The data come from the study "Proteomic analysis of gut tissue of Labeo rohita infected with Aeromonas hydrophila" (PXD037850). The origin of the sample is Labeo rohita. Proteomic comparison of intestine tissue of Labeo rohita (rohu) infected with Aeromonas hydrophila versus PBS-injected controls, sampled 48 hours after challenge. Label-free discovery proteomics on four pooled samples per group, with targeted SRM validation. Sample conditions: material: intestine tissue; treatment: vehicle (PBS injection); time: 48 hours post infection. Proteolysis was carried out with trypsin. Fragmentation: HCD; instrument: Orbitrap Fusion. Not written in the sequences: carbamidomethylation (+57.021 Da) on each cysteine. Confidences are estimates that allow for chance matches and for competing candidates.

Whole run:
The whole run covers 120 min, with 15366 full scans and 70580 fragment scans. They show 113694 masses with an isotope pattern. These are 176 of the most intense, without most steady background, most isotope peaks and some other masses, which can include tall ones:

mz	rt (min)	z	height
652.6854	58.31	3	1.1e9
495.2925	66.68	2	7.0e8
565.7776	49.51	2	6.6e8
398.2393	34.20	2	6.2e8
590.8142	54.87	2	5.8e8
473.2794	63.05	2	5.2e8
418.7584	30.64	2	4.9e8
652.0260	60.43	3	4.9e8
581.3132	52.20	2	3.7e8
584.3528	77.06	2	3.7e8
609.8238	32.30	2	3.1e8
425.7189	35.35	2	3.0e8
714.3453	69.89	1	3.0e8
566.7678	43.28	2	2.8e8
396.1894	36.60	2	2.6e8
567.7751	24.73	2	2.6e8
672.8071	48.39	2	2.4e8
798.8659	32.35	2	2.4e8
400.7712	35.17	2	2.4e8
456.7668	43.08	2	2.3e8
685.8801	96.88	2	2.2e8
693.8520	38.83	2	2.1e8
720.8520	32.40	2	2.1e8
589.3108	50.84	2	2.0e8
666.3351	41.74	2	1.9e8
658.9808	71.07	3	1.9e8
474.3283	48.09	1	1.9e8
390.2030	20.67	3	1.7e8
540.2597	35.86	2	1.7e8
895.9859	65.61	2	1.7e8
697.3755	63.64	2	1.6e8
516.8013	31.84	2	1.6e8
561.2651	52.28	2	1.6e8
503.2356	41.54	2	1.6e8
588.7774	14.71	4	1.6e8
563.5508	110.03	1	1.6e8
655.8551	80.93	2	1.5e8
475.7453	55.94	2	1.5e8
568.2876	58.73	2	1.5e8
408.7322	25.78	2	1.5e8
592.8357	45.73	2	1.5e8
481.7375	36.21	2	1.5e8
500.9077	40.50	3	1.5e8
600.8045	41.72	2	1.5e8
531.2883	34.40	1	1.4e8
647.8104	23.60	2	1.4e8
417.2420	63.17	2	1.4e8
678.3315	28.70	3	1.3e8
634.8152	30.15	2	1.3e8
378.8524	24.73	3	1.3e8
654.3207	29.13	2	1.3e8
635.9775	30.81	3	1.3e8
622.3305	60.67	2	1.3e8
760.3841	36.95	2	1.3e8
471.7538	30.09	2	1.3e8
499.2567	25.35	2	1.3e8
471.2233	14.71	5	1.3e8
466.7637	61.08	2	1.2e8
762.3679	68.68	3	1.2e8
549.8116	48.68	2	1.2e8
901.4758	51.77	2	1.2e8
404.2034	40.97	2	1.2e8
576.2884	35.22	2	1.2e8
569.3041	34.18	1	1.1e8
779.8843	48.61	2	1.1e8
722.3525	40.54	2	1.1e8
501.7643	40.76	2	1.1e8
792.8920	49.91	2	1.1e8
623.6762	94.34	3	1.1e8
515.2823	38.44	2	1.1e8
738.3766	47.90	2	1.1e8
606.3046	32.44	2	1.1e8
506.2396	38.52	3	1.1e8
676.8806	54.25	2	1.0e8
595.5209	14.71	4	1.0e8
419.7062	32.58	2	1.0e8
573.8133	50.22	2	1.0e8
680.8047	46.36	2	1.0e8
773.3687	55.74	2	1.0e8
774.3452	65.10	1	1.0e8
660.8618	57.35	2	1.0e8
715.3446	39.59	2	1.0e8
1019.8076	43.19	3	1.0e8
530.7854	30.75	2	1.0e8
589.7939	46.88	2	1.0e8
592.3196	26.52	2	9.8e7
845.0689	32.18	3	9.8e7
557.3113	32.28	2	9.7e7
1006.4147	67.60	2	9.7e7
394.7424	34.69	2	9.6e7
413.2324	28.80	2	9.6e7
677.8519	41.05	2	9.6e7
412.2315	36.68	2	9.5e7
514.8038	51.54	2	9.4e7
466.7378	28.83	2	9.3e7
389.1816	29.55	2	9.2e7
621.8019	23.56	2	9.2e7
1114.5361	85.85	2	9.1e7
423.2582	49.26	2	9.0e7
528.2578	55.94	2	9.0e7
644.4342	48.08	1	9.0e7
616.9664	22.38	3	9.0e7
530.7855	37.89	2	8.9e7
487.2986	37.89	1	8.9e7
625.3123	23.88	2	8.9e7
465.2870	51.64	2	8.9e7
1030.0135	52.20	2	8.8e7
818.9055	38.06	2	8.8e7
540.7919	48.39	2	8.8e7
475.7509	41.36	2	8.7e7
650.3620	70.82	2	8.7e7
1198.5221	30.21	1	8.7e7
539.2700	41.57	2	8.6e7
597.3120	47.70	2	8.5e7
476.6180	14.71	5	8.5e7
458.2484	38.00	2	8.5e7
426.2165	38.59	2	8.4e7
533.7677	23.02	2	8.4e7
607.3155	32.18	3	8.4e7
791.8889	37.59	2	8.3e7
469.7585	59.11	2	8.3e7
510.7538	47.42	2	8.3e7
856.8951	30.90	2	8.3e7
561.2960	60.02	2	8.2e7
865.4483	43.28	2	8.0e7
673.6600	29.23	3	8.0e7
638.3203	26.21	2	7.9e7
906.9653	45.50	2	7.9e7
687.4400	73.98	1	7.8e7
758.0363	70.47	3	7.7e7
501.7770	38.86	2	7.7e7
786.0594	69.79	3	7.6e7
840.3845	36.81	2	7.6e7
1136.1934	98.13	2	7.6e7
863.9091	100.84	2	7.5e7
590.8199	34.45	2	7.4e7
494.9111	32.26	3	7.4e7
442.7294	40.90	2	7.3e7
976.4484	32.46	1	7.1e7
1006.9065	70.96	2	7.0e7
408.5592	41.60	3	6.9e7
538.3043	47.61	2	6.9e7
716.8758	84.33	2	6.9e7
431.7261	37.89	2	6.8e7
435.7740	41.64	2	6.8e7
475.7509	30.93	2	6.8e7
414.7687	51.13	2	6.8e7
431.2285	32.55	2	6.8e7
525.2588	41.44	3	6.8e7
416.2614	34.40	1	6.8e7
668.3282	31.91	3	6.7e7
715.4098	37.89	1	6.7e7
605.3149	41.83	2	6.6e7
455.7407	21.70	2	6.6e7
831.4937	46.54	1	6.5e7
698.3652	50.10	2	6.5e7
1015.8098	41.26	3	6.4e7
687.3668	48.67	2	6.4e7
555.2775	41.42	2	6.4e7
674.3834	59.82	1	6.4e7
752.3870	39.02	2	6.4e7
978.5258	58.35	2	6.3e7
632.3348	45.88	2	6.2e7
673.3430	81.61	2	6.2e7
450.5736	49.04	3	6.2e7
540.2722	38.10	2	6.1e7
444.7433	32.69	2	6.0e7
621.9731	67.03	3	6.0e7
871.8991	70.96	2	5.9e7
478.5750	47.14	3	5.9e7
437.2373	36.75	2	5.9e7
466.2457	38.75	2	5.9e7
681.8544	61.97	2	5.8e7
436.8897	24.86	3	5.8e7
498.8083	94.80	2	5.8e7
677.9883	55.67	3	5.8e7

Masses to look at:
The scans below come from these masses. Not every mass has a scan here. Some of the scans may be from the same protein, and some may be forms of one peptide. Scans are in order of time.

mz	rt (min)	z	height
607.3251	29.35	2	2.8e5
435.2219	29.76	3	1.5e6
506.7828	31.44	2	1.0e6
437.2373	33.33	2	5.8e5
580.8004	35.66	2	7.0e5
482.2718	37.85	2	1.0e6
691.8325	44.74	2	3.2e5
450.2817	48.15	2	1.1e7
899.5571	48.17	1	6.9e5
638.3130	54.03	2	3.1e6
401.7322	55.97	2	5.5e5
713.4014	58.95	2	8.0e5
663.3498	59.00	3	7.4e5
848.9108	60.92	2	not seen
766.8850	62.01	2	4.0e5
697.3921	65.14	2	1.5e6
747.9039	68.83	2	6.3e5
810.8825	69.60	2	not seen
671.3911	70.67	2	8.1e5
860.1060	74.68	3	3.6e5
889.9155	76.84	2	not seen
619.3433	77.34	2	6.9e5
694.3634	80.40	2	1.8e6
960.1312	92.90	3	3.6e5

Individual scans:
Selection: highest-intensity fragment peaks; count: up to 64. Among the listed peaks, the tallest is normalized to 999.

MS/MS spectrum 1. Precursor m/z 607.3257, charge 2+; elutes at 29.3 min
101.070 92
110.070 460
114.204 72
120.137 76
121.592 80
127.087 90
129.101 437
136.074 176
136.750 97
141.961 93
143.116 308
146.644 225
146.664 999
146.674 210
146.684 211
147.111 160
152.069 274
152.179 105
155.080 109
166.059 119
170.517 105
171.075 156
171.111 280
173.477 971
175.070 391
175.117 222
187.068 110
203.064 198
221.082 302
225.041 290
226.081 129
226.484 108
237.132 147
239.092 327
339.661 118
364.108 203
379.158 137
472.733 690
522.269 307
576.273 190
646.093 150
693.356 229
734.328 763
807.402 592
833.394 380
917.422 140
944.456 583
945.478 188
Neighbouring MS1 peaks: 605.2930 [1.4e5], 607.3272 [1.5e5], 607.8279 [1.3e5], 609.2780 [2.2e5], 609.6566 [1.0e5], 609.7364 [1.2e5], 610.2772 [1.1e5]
ID: AVVHNYINQR (98%)
Ion assignments: [(101.070, "immonium Q"), (110.070, "immonium H"), (136.074, "immonium Y"), (143.116, "a2"), (171.111, "b2"), (175.117, "y1"), (472.733, "y7++"), (522.269, "y8++"), (693.356, "y5"), (807.402, "y6"), (944.456, "y7")]

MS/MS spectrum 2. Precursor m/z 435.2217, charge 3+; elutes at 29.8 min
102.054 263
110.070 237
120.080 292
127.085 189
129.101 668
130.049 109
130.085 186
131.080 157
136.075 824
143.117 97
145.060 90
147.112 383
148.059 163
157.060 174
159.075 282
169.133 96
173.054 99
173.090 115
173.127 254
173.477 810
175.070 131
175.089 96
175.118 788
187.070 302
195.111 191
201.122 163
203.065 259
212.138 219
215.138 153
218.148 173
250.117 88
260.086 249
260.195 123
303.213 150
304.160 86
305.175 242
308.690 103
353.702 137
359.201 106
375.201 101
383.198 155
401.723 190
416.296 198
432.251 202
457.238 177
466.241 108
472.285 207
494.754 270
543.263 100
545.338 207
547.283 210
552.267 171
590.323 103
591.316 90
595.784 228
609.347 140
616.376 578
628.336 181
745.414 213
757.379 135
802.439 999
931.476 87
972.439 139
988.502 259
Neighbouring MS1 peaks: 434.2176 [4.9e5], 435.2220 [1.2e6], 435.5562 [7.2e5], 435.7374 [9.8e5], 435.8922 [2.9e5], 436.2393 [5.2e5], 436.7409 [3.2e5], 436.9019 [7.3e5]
ID: ISDGEGEAELKR (99%)
Ion assignments: [(102.054, "immonium E"), (173.127, "a2"), (175.118, "y1"), (201.122, "b2"), (260.086, "internal SDG"), (303.213, "y2"), (308.690, "y5++"), (401.723, "y7++"), (416.296, "y3"), (457.238, "y8-H2O++"), (466.241, "y8++"), (494.754, "y9++"), (543.263, "y10-H2O++"), (545.338, "y4"), (552.267, "y10++"), (595.784, "y11++"), (616.376, "y5"), (745.414, "y6"), (802.439, "y7"), (931.476, "y8"), (988.502, "y9")]

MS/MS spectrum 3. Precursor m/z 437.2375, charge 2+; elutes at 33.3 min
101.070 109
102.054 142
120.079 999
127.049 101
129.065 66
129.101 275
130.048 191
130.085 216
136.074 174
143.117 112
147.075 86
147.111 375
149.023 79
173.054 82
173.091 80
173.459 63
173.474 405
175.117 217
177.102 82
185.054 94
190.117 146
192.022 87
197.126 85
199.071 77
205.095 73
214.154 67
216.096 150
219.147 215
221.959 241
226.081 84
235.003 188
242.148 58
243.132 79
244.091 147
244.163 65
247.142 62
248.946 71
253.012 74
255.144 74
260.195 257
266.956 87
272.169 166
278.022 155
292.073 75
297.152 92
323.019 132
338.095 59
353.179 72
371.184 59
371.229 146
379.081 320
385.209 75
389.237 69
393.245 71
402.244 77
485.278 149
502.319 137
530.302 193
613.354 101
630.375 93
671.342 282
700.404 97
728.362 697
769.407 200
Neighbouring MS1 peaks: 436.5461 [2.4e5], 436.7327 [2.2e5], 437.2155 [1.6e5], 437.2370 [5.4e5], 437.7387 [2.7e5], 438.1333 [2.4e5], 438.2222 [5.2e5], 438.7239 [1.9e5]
ID: NEQLEIK (50%); else NEQIEIK (50%)
Leucine and isoleucine cannot be told apart here.
Ion assignments, assuming the first: [(101.070, "immonium Q"), (102.054, "immonium E"), (129.101, "y1-H2O"), (130.085, "y1-NH3"), (147.111, "y1"), (216.096, "a2"), (226.081, "b2-H2O"), (244.091, "b2"), (260.195, "y2"), (371.229, "y3-H2O"), (389.237, "y3"), (502.319, "y4"), (613.354, "y5-NH3"), (630.375, "y5")]

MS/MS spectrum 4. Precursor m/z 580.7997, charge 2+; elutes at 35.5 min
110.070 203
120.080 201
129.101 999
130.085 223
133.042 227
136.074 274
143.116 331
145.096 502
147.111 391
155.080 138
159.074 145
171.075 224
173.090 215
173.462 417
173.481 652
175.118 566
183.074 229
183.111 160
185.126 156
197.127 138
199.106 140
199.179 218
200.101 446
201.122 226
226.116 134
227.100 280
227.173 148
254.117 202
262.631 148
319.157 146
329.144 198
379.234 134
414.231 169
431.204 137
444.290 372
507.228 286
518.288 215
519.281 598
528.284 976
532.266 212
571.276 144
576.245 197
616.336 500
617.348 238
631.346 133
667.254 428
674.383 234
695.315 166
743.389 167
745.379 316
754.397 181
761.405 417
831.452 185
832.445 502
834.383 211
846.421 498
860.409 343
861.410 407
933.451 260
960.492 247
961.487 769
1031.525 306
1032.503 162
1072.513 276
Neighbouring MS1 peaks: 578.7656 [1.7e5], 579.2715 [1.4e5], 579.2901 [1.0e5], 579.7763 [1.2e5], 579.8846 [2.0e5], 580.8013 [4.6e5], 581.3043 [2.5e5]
ID: AQEASGVTELR (99%)
Ion assignments: [(175.118, "y1"), (183.074, "b2-NH3"), (200.101, "b2"), (329.144, "b3"), (518.288, "y4"), (617.348, "y5"), (674.383, "y6"), (743.389, "y7-H2O"), (761.405, "y7"), (832.445, "y8"), (961.487, "y9"), (1072.513, "y10-NH3")]

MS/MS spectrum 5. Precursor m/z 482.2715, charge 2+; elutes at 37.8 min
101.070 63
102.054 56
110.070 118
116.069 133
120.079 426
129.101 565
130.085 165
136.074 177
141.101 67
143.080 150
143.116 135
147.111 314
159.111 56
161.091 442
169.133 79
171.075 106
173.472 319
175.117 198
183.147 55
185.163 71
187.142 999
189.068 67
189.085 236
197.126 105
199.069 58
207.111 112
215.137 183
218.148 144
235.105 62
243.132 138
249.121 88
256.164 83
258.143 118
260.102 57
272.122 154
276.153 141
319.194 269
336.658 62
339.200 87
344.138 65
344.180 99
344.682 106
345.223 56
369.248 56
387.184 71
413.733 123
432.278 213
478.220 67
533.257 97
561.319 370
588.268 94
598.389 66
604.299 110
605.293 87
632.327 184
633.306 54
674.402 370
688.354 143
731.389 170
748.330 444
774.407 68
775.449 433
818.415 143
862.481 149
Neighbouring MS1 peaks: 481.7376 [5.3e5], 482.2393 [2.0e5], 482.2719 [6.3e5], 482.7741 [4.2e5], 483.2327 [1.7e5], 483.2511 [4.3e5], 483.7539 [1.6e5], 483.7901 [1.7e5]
ID: TSTLEITAK (99%)
Ion assignments: [(102.054, "immonium E"), (129.101, "y1-H2O"), (130.085, "y1-NH3"), (147.111, "y1"), (161.091, "a2"), (171.075, "b2-H2O"), (189.085, "b2"), (218.148, "y2"), (272.122, "b3-H2O"), (319.194, "y3"), (344.180, "internal TLE"), (432.278, "y4"), (561.319, "y5"), (674.402, "y6"), (775.449, "y7"), (862.481, "y8")]

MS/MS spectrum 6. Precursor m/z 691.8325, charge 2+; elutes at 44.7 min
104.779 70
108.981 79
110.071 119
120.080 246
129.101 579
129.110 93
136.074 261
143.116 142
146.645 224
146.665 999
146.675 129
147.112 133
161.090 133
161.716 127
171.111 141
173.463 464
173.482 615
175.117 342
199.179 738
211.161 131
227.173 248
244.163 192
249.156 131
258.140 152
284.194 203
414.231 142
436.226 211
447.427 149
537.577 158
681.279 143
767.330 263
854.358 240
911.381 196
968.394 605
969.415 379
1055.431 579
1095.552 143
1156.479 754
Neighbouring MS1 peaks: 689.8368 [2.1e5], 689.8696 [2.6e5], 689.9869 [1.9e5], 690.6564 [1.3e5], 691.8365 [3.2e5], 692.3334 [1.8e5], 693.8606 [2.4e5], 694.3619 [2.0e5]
ID: LLTSGGSSEDNFR (99%)
Ion assignments: [(120.080, "immonium F"), (175.117, "y1"), (199.179, "a2"), (227.173, "b2"), (436.226, "y3"), (767.330, "y6"), (854.358, "y7"), (911.381, "y8"), (968.394, "y9"), (1055.431, "y10"), (1156.479, "y11")]

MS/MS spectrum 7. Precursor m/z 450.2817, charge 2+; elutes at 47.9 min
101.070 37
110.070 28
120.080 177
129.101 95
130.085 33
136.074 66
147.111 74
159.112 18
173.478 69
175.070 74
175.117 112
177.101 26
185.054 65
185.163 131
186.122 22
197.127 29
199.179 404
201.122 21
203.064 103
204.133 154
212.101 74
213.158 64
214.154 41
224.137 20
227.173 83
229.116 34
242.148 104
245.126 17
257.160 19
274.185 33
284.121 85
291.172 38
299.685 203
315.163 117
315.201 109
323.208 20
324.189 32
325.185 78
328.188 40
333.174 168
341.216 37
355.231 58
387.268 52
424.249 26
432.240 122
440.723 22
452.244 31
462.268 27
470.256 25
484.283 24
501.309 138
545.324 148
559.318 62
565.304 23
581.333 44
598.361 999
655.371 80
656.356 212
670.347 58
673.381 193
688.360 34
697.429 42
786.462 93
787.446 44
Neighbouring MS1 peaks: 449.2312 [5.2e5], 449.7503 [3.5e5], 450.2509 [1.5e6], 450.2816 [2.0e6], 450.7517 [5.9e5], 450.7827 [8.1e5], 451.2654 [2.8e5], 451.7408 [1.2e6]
ID: IIQLVEGK (99%)
Ion assignments: [(101.070, "immonium Q"), (129.101, "y1-H2O"), (130.085, "y1-NH3"), (147.111, "y1"), (186.122, "y2-H2O"), (199.179, "a2"), (204.133, "y2"), (227.173, "b2"), (315.163, "y3-H2O"), (328.188, "y6-H2O++"), (333.174, "y3"), (341.216, "internal QLV"), (355.231, "b3"), (432.240, "y4"), (470.256, "internal QLVE"), (545.324, "y5"), (655.371, "y6-H2O"), (656.356, "y6-NH3"), (673.381, "y6"), (786.462, "y7")]
Likely co-fragmented peptide: DSVPNLVR/2 at m/z 450.25, with y1 175.117, b2 203.064, y2 274.185, y3 387.268, y4 501.309, y5 598.361, y6 697.429

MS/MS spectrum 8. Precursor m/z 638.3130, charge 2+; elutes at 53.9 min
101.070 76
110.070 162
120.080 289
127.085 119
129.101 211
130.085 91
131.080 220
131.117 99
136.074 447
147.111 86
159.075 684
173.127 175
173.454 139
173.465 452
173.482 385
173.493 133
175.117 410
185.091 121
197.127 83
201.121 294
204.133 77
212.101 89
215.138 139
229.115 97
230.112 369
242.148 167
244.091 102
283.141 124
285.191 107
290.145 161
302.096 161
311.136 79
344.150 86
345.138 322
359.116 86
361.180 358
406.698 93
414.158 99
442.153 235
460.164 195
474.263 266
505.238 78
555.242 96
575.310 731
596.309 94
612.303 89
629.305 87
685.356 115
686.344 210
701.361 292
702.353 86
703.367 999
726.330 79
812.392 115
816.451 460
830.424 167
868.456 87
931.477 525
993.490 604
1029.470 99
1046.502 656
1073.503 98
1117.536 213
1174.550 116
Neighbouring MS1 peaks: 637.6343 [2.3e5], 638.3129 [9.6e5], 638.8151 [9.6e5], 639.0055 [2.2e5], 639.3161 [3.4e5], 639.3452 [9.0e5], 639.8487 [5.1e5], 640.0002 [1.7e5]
ID: TGADDLQTLADR (99%)
Ion assignments: [(101.070, "immonium Q"), (131.080, "a2"), (159.075, "b2"), (175.117, "y1"), (197.127, "internal TL-H2O"), (201.121, "internal DL-CO"), (212.101, "b3-H2O"), (215.138, "internal TL"), (229.115, "internal DL"), (230.112, "b3"), (242.148, "internal LQ"), (244.091, "internal GAD"), (290.145, "y2"), (302.096, "internal ADD"), (344.150, "y3-NH3"), (345.138, "b4"), (359.116, "internal GADD"), (361.180, "y3"), (442.153, "b5-H2O"), (460.164, "b5"), (474.263, "y4"), (575.310, "y5"), (629.305, "precursor-H2O++"), (685.356, "y6-H2O"), (686.344, "y6-NH3"), (703.367, "y6"), (816.451, "y7"), (931.477, "y8"), (1029.470, "y9-NH3"), (1046.502, "y9"), (1117.536, "y10"), (1174.550, "y11")]

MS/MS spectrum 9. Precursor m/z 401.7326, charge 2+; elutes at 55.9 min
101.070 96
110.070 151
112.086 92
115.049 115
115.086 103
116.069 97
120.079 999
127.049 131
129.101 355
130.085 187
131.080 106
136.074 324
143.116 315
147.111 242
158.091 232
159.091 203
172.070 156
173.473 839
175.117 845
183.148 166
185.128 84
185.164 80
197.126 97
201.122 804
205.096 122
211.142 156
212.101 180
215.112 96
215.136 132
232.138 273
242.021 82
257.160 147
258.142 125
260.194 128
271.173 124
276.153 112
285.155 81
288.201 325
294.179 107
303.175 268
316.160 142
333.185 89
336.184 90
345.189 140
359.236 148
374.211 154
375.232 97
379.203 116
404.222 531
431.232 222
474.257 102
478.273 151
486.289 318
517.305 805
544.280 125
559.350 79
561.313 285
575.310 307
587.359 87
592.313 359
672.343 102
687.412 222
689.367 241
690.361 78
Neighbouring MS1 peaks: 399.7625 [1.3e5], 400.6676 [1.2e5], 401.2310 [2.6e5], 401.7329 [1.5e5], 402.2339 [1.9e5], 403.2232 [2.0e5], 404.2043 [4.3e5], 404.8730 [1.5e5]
ID: LPNVFGR (99%)
Ion assignments: [(112.086, "immonium R-NH3"), (120.079, "immonium F"), (158.091, "y1-NH3"), (175.117, "y1"), (183.148, "a2"), (211.142, "b2"), (215.112, "y2-NH3"), (232.138, "y2"), (345.189, "y6++"), (379.203, "y3"), (478.273, "y4"), (592.313, "y5"), (672.343, "y6-NH3"), (689.367, "y6")]

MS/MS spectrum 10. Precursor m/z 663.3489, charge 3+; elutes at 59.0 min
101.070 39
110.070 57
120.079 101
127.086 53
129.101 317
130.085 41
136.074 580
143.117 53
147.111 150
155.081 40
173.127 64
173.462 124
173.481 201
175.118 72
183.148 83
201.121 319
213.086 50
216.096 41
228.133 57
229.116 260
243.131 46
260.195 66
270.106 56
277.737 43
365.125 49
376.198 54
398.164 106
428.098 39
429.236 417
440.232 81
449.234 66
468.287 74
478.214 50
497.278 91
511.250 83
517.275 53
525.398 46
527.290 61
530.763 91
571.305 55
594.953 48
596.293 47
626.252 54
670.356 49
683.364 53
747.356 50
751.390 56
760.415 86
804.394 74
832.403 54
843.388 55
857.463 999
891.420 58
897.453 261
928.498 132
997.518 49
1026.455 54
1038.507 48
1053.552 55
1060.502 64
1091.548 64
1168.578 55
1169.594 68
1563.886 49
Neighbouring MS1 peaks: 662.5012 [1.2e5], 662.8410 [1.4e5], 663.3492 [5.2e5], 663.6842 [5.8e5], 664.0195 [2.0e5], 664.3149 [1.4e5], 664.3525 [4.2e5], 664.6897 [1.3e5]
ID: VEVKDPTQYAPGDQISLK (90%)
Ion assignments: [(101.070, "immonium Q"), (127.086, "internal PG-CO"), (129.101, "y1-H2O"), (130.085, "y1-NH3"), (136.074, "immonium Y"), (147.111, "y1"), (155.081, "internal PG"), (201.121, "a2"), (213.086, "internal DP"), (229.116, "b2"), (260.195, "y2"), (270.106, "internal PGD"), (376.198, "b7-H2O++"), (398.164, "internal PGDQ"), (429.236, "y8++"), (440.232, "b8-H2O++"), (449.234, "b8++"), (530.763, "b9++"), (571.305, "b5"), (751.390, "b7-H2O"), (760.415, "y7"), (857.463, "y8"), (897.453, "b8"), (928.498, "y9")]

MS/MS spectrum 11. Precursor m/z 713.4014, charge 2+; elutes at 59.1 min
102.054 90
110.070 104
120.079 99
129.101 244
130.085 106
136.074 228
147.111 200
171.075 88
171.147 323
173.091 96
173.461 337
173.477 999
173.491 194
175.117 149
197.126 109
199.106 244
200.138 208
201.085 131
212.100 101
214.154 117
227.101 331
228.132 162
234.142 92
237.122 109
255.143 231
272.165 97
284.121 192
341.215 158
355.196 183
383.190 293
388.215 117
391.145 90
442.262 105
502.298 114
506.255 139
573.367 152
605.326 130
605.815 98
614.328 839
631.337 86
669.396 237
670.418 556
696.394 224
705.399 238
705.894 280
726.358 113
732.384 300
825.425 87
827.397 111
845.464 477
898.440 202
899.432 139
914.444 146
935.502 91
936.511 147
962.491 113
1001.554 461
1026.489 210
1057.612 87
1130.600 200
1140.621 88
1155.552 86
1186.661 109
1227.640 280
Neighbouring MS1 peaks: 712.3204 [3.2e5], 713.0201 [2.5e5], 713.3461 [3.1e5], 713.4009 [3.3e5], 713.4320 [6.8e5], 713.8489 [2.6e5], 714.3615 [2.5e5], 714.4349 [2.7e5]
ID: VVPEGVLTEVQQK (99%)
Ion assignments: [(102.054, "immonium E"), (129.101, "y1-H2O"), (130.085, "y1-NH3"), (147.111, "y1"), (171.147, "a2"), (284.121, "internal PEG"), (383.190, "internal VPEG"), (502.298, "y4"), (605.326, "y11-H2O++"), (605.815, "y11-NH3++"), (614.328, "y11++"), (631.337, "y5"), (732.384, "y6"), (845.464, "y7"), (1001.554, "y9"), (1130.600, "y10"), (1227.640, "y11")]

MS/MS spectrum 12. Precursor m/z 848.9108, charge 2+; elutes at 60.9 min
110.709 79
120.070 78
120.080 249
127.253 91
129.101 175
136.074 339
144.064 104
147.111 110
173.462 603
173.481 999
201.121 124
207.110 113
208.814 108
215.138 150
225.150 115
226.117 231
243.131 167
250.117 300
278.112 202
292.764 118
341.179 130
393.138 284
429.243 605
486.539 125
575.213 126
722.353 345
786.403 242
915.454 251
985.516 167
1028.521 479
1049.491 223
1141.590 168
ID: NYDYILETGQAPQGK (99%)
Ion assignments: [(129.101, "y1-H2O"), (136.074, "immonium Y"), (147.111, "y1"), (250.117, "a2"), (278.112, "b2"), (393.138, "b3"), (429.243, "y4"), (786.403, "y8"), (915.454, "y9"), (1028.521, "y10")]

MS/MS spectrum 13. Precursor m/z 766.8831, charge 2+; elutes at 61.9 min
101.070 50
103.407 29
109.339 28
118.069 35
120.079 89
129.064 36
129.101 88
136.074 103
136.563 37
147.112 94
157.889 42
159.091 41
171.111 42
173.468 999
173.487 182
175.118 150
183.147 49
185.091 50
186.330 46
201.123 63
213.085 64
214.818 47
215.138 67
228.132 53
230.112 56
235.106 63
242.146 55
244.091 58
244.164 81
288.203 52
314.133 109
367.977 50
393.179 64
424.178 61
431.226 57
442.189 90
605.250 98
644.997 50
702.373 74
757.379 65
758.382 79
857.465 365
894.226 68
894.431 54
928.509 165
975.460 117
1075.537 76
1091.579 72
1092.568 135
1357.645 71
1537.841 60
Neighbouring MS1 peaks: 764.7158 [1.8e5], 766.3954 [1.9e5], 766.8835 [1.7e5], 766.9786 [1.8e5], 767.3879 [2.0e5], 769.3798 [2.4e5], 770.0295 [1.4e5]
Against scan 10, the neutral mass is about 455.27 Da lighter. The peaks in common include that scan's y1, y8 and y9. Moved by the same mass: scan 10's b8 to 442.189 (b4 here).
ID: DPTQYAPGDQISLK (90%)
Ion assignments: [(101.070, "immonium Q"), (129.101, "y1-H2O"), (136.074, "immonium Y"), (147.112, "y1"), (185.091, "a2"), (213.085, "b2"), (314.133, "b3"), (424.178, "b4-H2O"), (442.189, "b4"), (605.250, "b5"), (857.465, "y8"), (928.509, "y9"), (1091.579, "y10")]

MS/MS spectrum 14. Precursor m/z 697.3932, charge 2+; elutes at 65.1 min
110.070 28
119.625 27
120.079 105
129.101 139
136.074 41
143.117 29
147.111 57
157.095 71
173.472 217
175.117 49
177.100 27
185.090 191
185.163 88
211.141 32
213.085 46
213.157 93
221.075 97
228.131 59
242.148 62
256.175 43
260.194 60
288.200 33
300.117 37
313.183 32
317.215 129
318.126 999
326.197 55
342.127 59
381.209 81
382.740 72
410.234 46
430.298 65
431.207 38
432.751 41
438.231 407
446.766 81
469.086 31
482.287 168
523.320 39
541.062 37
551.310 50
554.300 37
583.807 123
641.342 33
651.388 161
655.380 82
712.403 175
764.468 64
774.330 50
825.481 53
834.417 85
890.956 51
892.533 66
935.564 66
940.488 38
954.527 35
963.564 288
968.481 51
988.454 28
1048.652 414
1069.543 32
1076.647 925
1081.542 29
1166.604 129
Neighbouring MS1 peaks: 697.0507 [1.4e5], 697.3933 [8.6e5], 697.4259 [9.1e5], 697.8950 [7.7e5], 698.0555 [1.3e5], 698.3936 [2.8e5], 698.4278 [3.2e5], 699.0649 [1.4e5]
ID: RVPQAVLQALPSD (99%)
Ion assignments: [(157.095, "internal PS-CO"), (185.090, "internal PS"), (185.163, "internal VL-CO"), (211.141, "internal LP"), (213.157, "internal VL"), (221.075, "y2"), (242.148, "internal LQ"), (256.175, "b2"), (300.117, "y3-H2O"), (313.183, "internal LQA"), (318.126, "y3"), (326.197, "b6++"), (382.740, "b7++"), (410.234, "internal QALP"), (431.207, "y4"), (446.766, "b8++"), (482.287, "b9++"), (651.388, "b6"), (764.468, "b7"), (892.533, "b8"), (935.564, "a9"), (963.564, "b9"), (1048.652, "a10"), (1076.647, "b10")]
Likely co-fragmented peptide: LNPDELGPQALAR/2 at m/z 697.38, with y1 175.117, b2 228.131, y6 655.380, y7 712.403, y8 825.481, y9 954.527, y11 1166.604

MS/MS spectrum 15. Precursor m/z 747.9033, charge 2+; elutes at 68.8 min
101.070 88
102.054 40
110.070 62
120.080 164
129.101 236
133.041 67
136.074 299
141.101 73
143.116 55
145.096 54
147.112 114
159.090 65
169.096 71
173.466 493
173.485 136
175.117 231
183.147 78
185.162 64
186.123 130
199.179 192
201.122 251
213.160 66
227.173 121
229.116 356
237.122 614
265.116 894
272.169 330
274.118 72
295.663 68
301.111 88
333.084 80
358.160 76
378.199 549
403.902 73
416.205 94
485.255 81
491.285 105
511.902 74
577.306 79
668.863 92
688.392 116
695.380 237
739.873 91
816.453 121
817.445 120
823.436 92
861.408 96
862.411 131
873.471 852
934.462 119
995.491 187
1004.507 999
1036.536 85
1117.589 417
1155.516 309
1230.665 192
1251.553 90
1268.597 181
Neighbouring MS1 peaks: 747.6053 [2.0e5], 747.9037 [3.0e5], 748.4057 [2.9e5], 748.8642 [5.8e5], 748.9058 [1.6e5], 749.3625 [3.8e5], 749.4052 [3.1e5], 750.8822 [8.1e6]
ID: TYLIMGQTTTLPR (99%)
Ion assignments: [(101.070, "immonium Q"), (136.074, "immonium Y"), (175.117, "y1"), (199.179, "internal LI-CO"), (227.173, "internal LI"), (237.122, "a2"), (265.116, "b2"), (272.169, "y2"), (378.199, "b3"), (491.285, "b4"), (688.392, "y6"), (816.453, "y7"), (873.471, "y8"), (1004.507, "y9"), (1117.589, "y10"), (1230.665, "y11")]
Likely co-fragmented peptide: VEICGDQPLFYR/2 at m/z 748.86, with b2 229.116, y5 695.380, y6 823.436, y8 995.491, y9 1155.516, y10 1268.597

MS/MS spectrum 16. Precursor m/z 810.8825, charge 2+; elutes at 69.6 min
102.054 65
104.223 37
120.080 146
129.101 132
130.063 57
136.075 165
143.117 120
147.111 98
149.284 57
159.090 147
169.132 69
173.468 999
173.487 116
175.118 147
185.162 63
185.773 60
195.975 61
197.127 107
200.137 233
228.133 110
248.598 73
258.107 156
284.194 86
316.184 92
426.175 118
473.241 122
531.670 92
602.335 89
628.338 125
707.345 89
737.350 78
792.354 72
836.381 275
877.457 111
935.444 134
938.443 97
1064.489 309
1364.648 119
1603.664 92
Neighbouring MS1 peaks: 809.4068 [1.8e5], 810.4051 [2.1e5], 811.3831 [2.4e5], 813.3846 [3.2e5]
ID: EQWIEVEAYSPNR (90%)
Ion assignments: [(102.054, "a1"), (136.075, "immonium Y"), (159.090, "immonium W"), (175.118, "y1"), (258.107, "b2"), (426.175, "b3-H2O"), (473.241, "y4"), (707.345, "y6"), (737.350, "y12-H2O++"), (836.381, "y7"), (935.444, "y8"), (1064.489, "y9")]

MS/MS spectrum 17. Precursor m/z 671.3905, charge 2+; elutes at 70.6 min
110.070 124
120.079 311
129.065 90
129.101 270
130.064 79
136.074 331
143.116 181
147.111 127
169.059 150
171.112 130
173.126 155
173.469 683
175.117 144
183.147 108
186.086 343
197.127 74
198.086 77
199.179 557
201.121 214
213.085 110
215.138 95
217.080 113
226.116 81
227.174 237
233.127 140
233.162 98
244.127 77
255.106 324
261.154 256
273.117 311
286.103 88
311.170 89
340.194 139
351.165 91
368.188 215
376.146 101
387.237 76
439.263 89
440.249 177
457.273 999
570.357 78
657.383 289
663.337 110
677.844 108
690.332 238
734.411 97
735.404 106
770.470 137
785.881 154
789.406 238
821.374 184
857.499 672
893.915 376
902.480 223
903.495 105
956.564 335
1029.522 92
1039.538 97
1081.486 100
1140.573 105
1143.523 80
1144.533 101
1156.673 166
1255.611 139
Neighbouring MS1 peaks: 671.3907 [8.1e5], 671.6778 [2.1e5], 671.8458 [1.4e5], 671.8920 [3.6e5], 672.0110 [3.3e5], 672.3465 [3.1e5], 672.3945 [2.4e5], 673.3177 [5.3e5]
ID: GQSLVSLSLPVNK (99%)
Ion assignments: [(129.101, "y1-H2O"), (147.111, "y1"), (169.059, "b2-NH3"), (186.086, "b2"), (244.127, "y2-NH3"), (255.106, "b3-H2O"), (261.154, "y2"), (273.117, "b3"), (311.170, "internal PVN"), (368.188, "b4-H2O"), (439.263, "y4-H2O"), (440.249, "y4-NH3"), (457.273, "y4"), (570.357, "y5"), (657.383, "y6"), (770.470, "y7"), (857.499, "y8"), (956.564, "y9"), (1156.673, "y11")]

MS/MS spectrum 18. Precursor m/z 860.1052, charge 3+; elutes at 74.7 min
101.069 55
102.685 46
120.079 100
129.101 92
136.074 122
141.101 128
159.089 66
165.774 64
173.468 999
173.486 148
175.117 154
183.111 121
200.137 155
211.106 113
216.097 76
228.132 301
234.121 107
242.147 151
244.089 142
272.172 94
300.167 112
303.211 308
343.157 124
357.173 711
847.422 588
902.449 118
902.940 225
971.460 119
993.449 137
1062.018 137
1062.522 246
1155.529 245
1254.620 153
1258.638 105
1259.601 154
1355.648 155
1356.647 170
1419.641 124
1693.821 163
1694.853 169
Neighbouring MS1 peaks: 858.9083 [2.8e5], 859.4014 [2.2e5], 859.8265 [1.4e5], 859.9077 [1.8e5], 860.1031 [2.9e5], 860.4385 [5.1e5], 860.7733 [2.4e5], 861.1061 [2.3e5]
ID: INEVGMLQPAGITVYEYNAPDKR (90%)
Ion assignments: [(101.069, "immonium Q"), (136.074, "immonium Y"), (175.117, "y1"), (200.137, "a2"), (211.106, "b2-NH3"), (216.097, "internal NE-CO"), (228.132, "b2"), (242.147, "internal LQ"), (244.089, "internal NE"), (303.211, "y2"), (343.157, "internal NEV"), (357.173, "b3"), (847.422, "y15++"), (902.449, "y16-H2O++"), (902.940, "y16-NH3++"), (1062.018, "y19++"), (1062.522, "y19++ isotope"), (1155.529, "y9"), (1355.648, "y11"), (1356.647, "y11 isotope"), (1693.821, "y15")]

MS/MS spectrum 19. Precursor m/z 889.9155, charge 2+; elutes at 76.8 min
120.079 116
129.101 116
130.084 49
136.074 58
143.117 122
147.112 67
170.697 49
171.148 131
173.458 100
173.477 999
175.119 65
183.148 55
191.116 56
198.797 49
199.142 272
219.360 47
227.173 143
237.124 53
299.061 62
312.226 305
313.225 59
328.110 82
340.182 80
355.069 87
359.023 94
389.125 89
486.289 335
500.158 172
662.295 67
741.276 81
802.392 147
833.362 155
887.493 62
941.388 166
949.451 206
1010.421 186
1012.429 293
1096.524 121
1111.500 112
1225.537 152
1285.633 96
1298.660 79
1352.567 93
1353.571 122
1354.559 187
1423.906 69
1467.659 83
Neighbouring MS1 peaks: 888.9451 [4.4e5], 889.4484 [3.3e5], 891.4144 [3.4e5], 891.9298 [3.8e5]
ID: IPDDQNFFSNDPLEK (90%)
Ion assignments: [(120.079, "immonium F"), (129.101, "y1-H2O"), (130.084, "y1-NH3"), (147.112, "y1"), (183.148, "a2"), (486.289, "y4"), (802.392, "y7"), (833.362, "y14++"), (949.451, "y8"), (1096.524, "y9")]

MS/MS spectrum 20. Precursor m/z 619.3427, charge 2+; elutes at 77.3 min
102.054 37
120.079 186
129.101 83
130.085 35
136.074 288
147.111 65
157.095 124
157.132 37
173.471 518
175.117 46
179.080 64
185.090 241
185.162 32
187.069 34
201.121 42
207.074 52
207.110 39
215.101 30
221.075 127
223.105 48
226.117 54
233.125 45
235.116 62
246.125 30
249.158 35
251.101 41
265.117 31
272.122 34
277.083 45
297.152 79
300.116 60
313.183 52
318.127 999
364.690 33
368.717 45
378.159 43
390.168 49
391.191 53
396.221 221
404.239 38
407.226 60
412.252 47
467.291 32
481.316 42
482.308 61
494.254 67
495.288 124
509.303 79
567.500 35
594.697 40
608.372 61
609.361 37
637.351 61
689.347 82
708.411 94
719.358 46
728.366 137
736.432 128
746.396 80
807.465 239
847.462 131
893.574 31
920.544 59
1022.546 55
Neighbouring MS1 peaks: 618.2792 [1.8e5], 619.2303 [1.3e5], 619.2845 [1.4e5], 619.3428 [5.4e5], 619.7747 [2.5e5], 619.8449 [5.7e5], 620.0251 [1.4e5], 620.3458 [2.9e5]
Compared with scan 14, the neutral mass is about 156.10 Da lighter. Recurring here: scan 14's y2 and y3. Moved by the same mass: that scan's b6 to 495.288 (b5 here), b7 to 608.372 (b6 here), b8 to 736.432 (b7 here), b9 to 807.465 (b8 here), b10 to 920.544 (b9 here).
ID: VPQAVLQALPSD (99%)
Ion assignments: [(221.075, "y2"), (297.152, "internal PQA"), (300.116, "y3-H2O"), (313.183, "internal LQA"), (318.127, "y3"), (396.221, "b4"), (412.252, "internal QAVL"), (467.291, "a5"), (495.288, "b5"), (509.303, "internal PQAVL"), (608.372, "b6"), (736.432, "b7"), (807.465, "b8"), (920.544, "b9")]

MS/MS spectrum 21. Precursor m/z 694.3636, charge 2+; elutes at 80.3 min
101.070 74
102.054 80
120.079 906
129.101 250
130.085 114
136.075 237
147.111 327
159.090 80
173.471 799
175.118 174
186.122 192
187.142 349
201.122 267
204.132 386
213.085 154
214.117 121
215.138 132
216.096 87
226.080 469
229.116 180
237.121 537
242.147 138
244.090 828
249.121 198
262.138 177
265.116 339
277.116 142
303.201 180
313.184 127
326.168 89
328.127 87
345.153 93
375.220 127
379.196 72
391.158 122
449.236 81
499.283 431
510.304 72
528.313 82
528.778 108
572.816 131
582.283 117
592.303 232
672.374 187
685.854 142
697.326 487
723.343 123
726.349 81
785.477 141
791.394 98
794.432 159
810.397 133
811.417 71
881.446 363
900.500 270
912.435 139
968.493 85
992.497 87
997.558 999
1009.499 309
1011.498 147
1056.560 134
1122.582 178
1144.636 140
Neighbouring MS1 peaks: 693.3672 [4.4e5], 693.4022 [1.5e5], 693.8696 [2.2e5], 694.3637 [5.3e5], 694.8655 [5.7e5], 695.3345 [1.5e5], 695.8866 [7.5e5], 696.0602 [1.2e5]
ID: ENFPDIQQLVGK (99%)
Ion assignments: [(101.070, "immonium Q"), (102.054, "a1"), (120.079, "immonium F"), (129.101, "y1-H2O"), (130.085, "y1-NH3"), (147.111, "y1"), (186.122, "y2-H2O"), (201.122, "internal DI-CO"), (204.132, "y2"), (213.085, "internal PD"), (216.096, "a2"), (226.080, "b2-H2O"), (229.116, "internal DI"), (242.147, "internal IQ"), (244.090, "b2"), (303.201, "y3"), (326.168, "internal PDI"), (391.158, "b3"), (499.283, "y9++"), (572.816, "y10++"), (582.283, "internal PDIQQ"), (785.477, "y7"), (900.500, "y8"), (997.558, "y9")]
Likely co-fragmented peptide: TYLQALPYFDR/2 at m/z 693.86, with y1 175.118, b2 265.116, y5 697.326, y7 881.446, y8 1009.499, y9 1122.582

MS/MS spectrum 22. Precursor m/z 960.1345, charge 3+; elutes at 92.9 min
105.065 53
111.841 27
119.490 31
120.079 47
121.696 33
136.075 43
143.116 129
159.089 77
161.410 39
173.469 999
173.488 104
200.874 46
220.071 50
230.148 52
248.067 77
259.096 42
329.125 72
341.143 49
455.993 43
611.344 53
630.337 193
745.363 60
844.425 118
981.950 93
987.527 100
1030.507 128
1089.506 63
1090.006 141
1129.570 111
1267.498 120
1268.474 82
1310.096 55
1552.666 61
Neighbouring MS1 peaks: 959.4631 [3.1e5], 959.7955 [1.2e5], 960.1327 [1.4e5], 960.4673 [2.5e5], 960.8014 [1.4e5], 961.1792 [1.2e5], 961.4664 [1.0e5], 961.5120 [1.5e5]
ID: SCPDQYASLKEEELVVWVDPLDGTK (90%)
Ion assignments: [(136.075, "immonium Y"), (159.089, "immonium W"), (220.071, "a2"), (230.148, "y2-H2O"), (248.067, "b2"), (341.143, "internal PDQ"), (630.337, "y6"), (745.363, "y7"), (844.425, "y8"), (1030.507, "y9"), (1129.570, "y10")]

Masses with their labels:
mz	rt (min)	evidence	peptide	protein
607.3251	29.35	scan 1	AVVHNYINQR	Complement C3-like protein (A0A498MZG2)
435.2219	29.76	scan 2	ISDGEGEAELKR	Complement C3-like protein (A0A498MZG2)
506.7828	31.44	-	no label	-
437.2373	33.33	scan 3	NEQLEIK (I or L uncertain)	Complement C3-like protein (A0A498MZG2)
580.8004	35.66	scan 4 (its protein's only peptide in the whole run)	AQEASGVTELR	GTPase IMAP family member 4 (A0ABQ8MK15) (rests on one peptide)
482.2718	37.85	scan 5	TSTLEITAK	Complement C3-like protein (A0A498MZG2)
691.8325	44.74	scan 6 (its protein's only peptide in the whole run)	LLTSGGSSEDNFR	Translation initiation factor eIF2B subunit beta (A0A498NKP3) (rests on one peptide)
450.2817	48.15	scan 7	IIQLVEGK	3'(2'),5'-bisphosphate nucleotidase 1 (A0ABQ8LM84)
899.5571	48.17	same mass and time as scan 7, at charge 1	IIQLVEGK	3'(2'),5'-bisphosphate nucleotidase 1 (A0ABQ8LM84)
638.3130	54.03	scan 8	TGADDLQTLADR	3'(2'),5'-bisphosphate nucleotidase 1 (A0ABQ8LM84)
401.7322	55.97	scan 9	LPNVFGR	Sorting and assembly machinery component 50-like protein (A0A498LMW5)
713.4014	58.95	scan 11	VVPEGVLTEVQQK	Complement C3-like protein (A0A498MZG2)
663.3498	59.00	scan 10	VEVKDPTQYAPGDQISLK	Complement C3-like protein (A0A498MZG2)
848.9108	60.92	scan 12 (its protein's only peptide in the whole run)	NYDYILETGQAPQGK	Glycine N-methyltransferase (A0A498LU93) (rests on one peptide)
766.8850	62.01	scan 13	DPTQYAPGDQISLK	Complement C3-like protein (A0A498MZG2)
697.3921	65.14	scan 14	RVPQAVLQALPSD	3'(2'),5'-bisphosphate nucleotidase 1 (A0ABQ8LM84)
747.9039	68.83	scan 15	TYLIMGQTTTLPR	Complement C3-like protein (A0A498MZG2)
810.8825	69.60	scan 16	EQWIEVEAYSPNR	Complement C3-like protein (A0A498MZG2)
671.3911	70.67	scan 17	GQSLVSLSLPVNK	Complement C3-like protein (A0A498MZG2)
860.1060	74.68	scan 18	INEVGMLQPAGITVYEYNAPDKR	Complement C3-like protein (A0A498MZG2)
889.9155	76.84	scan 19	IPDDQNFFSNDPLEK	Complement C3-like protein (A0A498MZG2)
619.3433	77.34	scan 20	VPQAVLQALPSD	3'(2'),5'-bisphosphate nucleotidase 1 (A0ABQ8LM84)
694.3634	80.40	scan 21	ENFPDIQQLVGK	Complement C3-like protein (A0A498MZG2)
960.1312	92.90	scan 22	SCPDQYASLKEEELVVWVDPLDGTK	3'(2'),5'-bisphosphate nucleotidase 1 (A0ABQ8LM84)

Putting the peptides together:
- Scans 1, 2, 3, 5, 10, 11, 13, 15, 16, 17, 18, 19 and 21: 13 peptides of Complement C3-like protein (ROHU_021248, A0A498MZG2). These scans cover residues 90-104, 210-221, 226-237, 331-339, 419-431, 469-486, 682-698, 747-759, 769-781, 1269-1291 and 1403-1415 of its 2822 residues.
- Scans 7, 8, 14, 20 and 22: 5 peptides of 3'(2'),5'-bisphosphate nucleotidase 1 (H4Q32_014517, A0ABQ8LM84). These scans cover residues 41-52, 99-123, 225-232 and 297-309 of its 309 residues.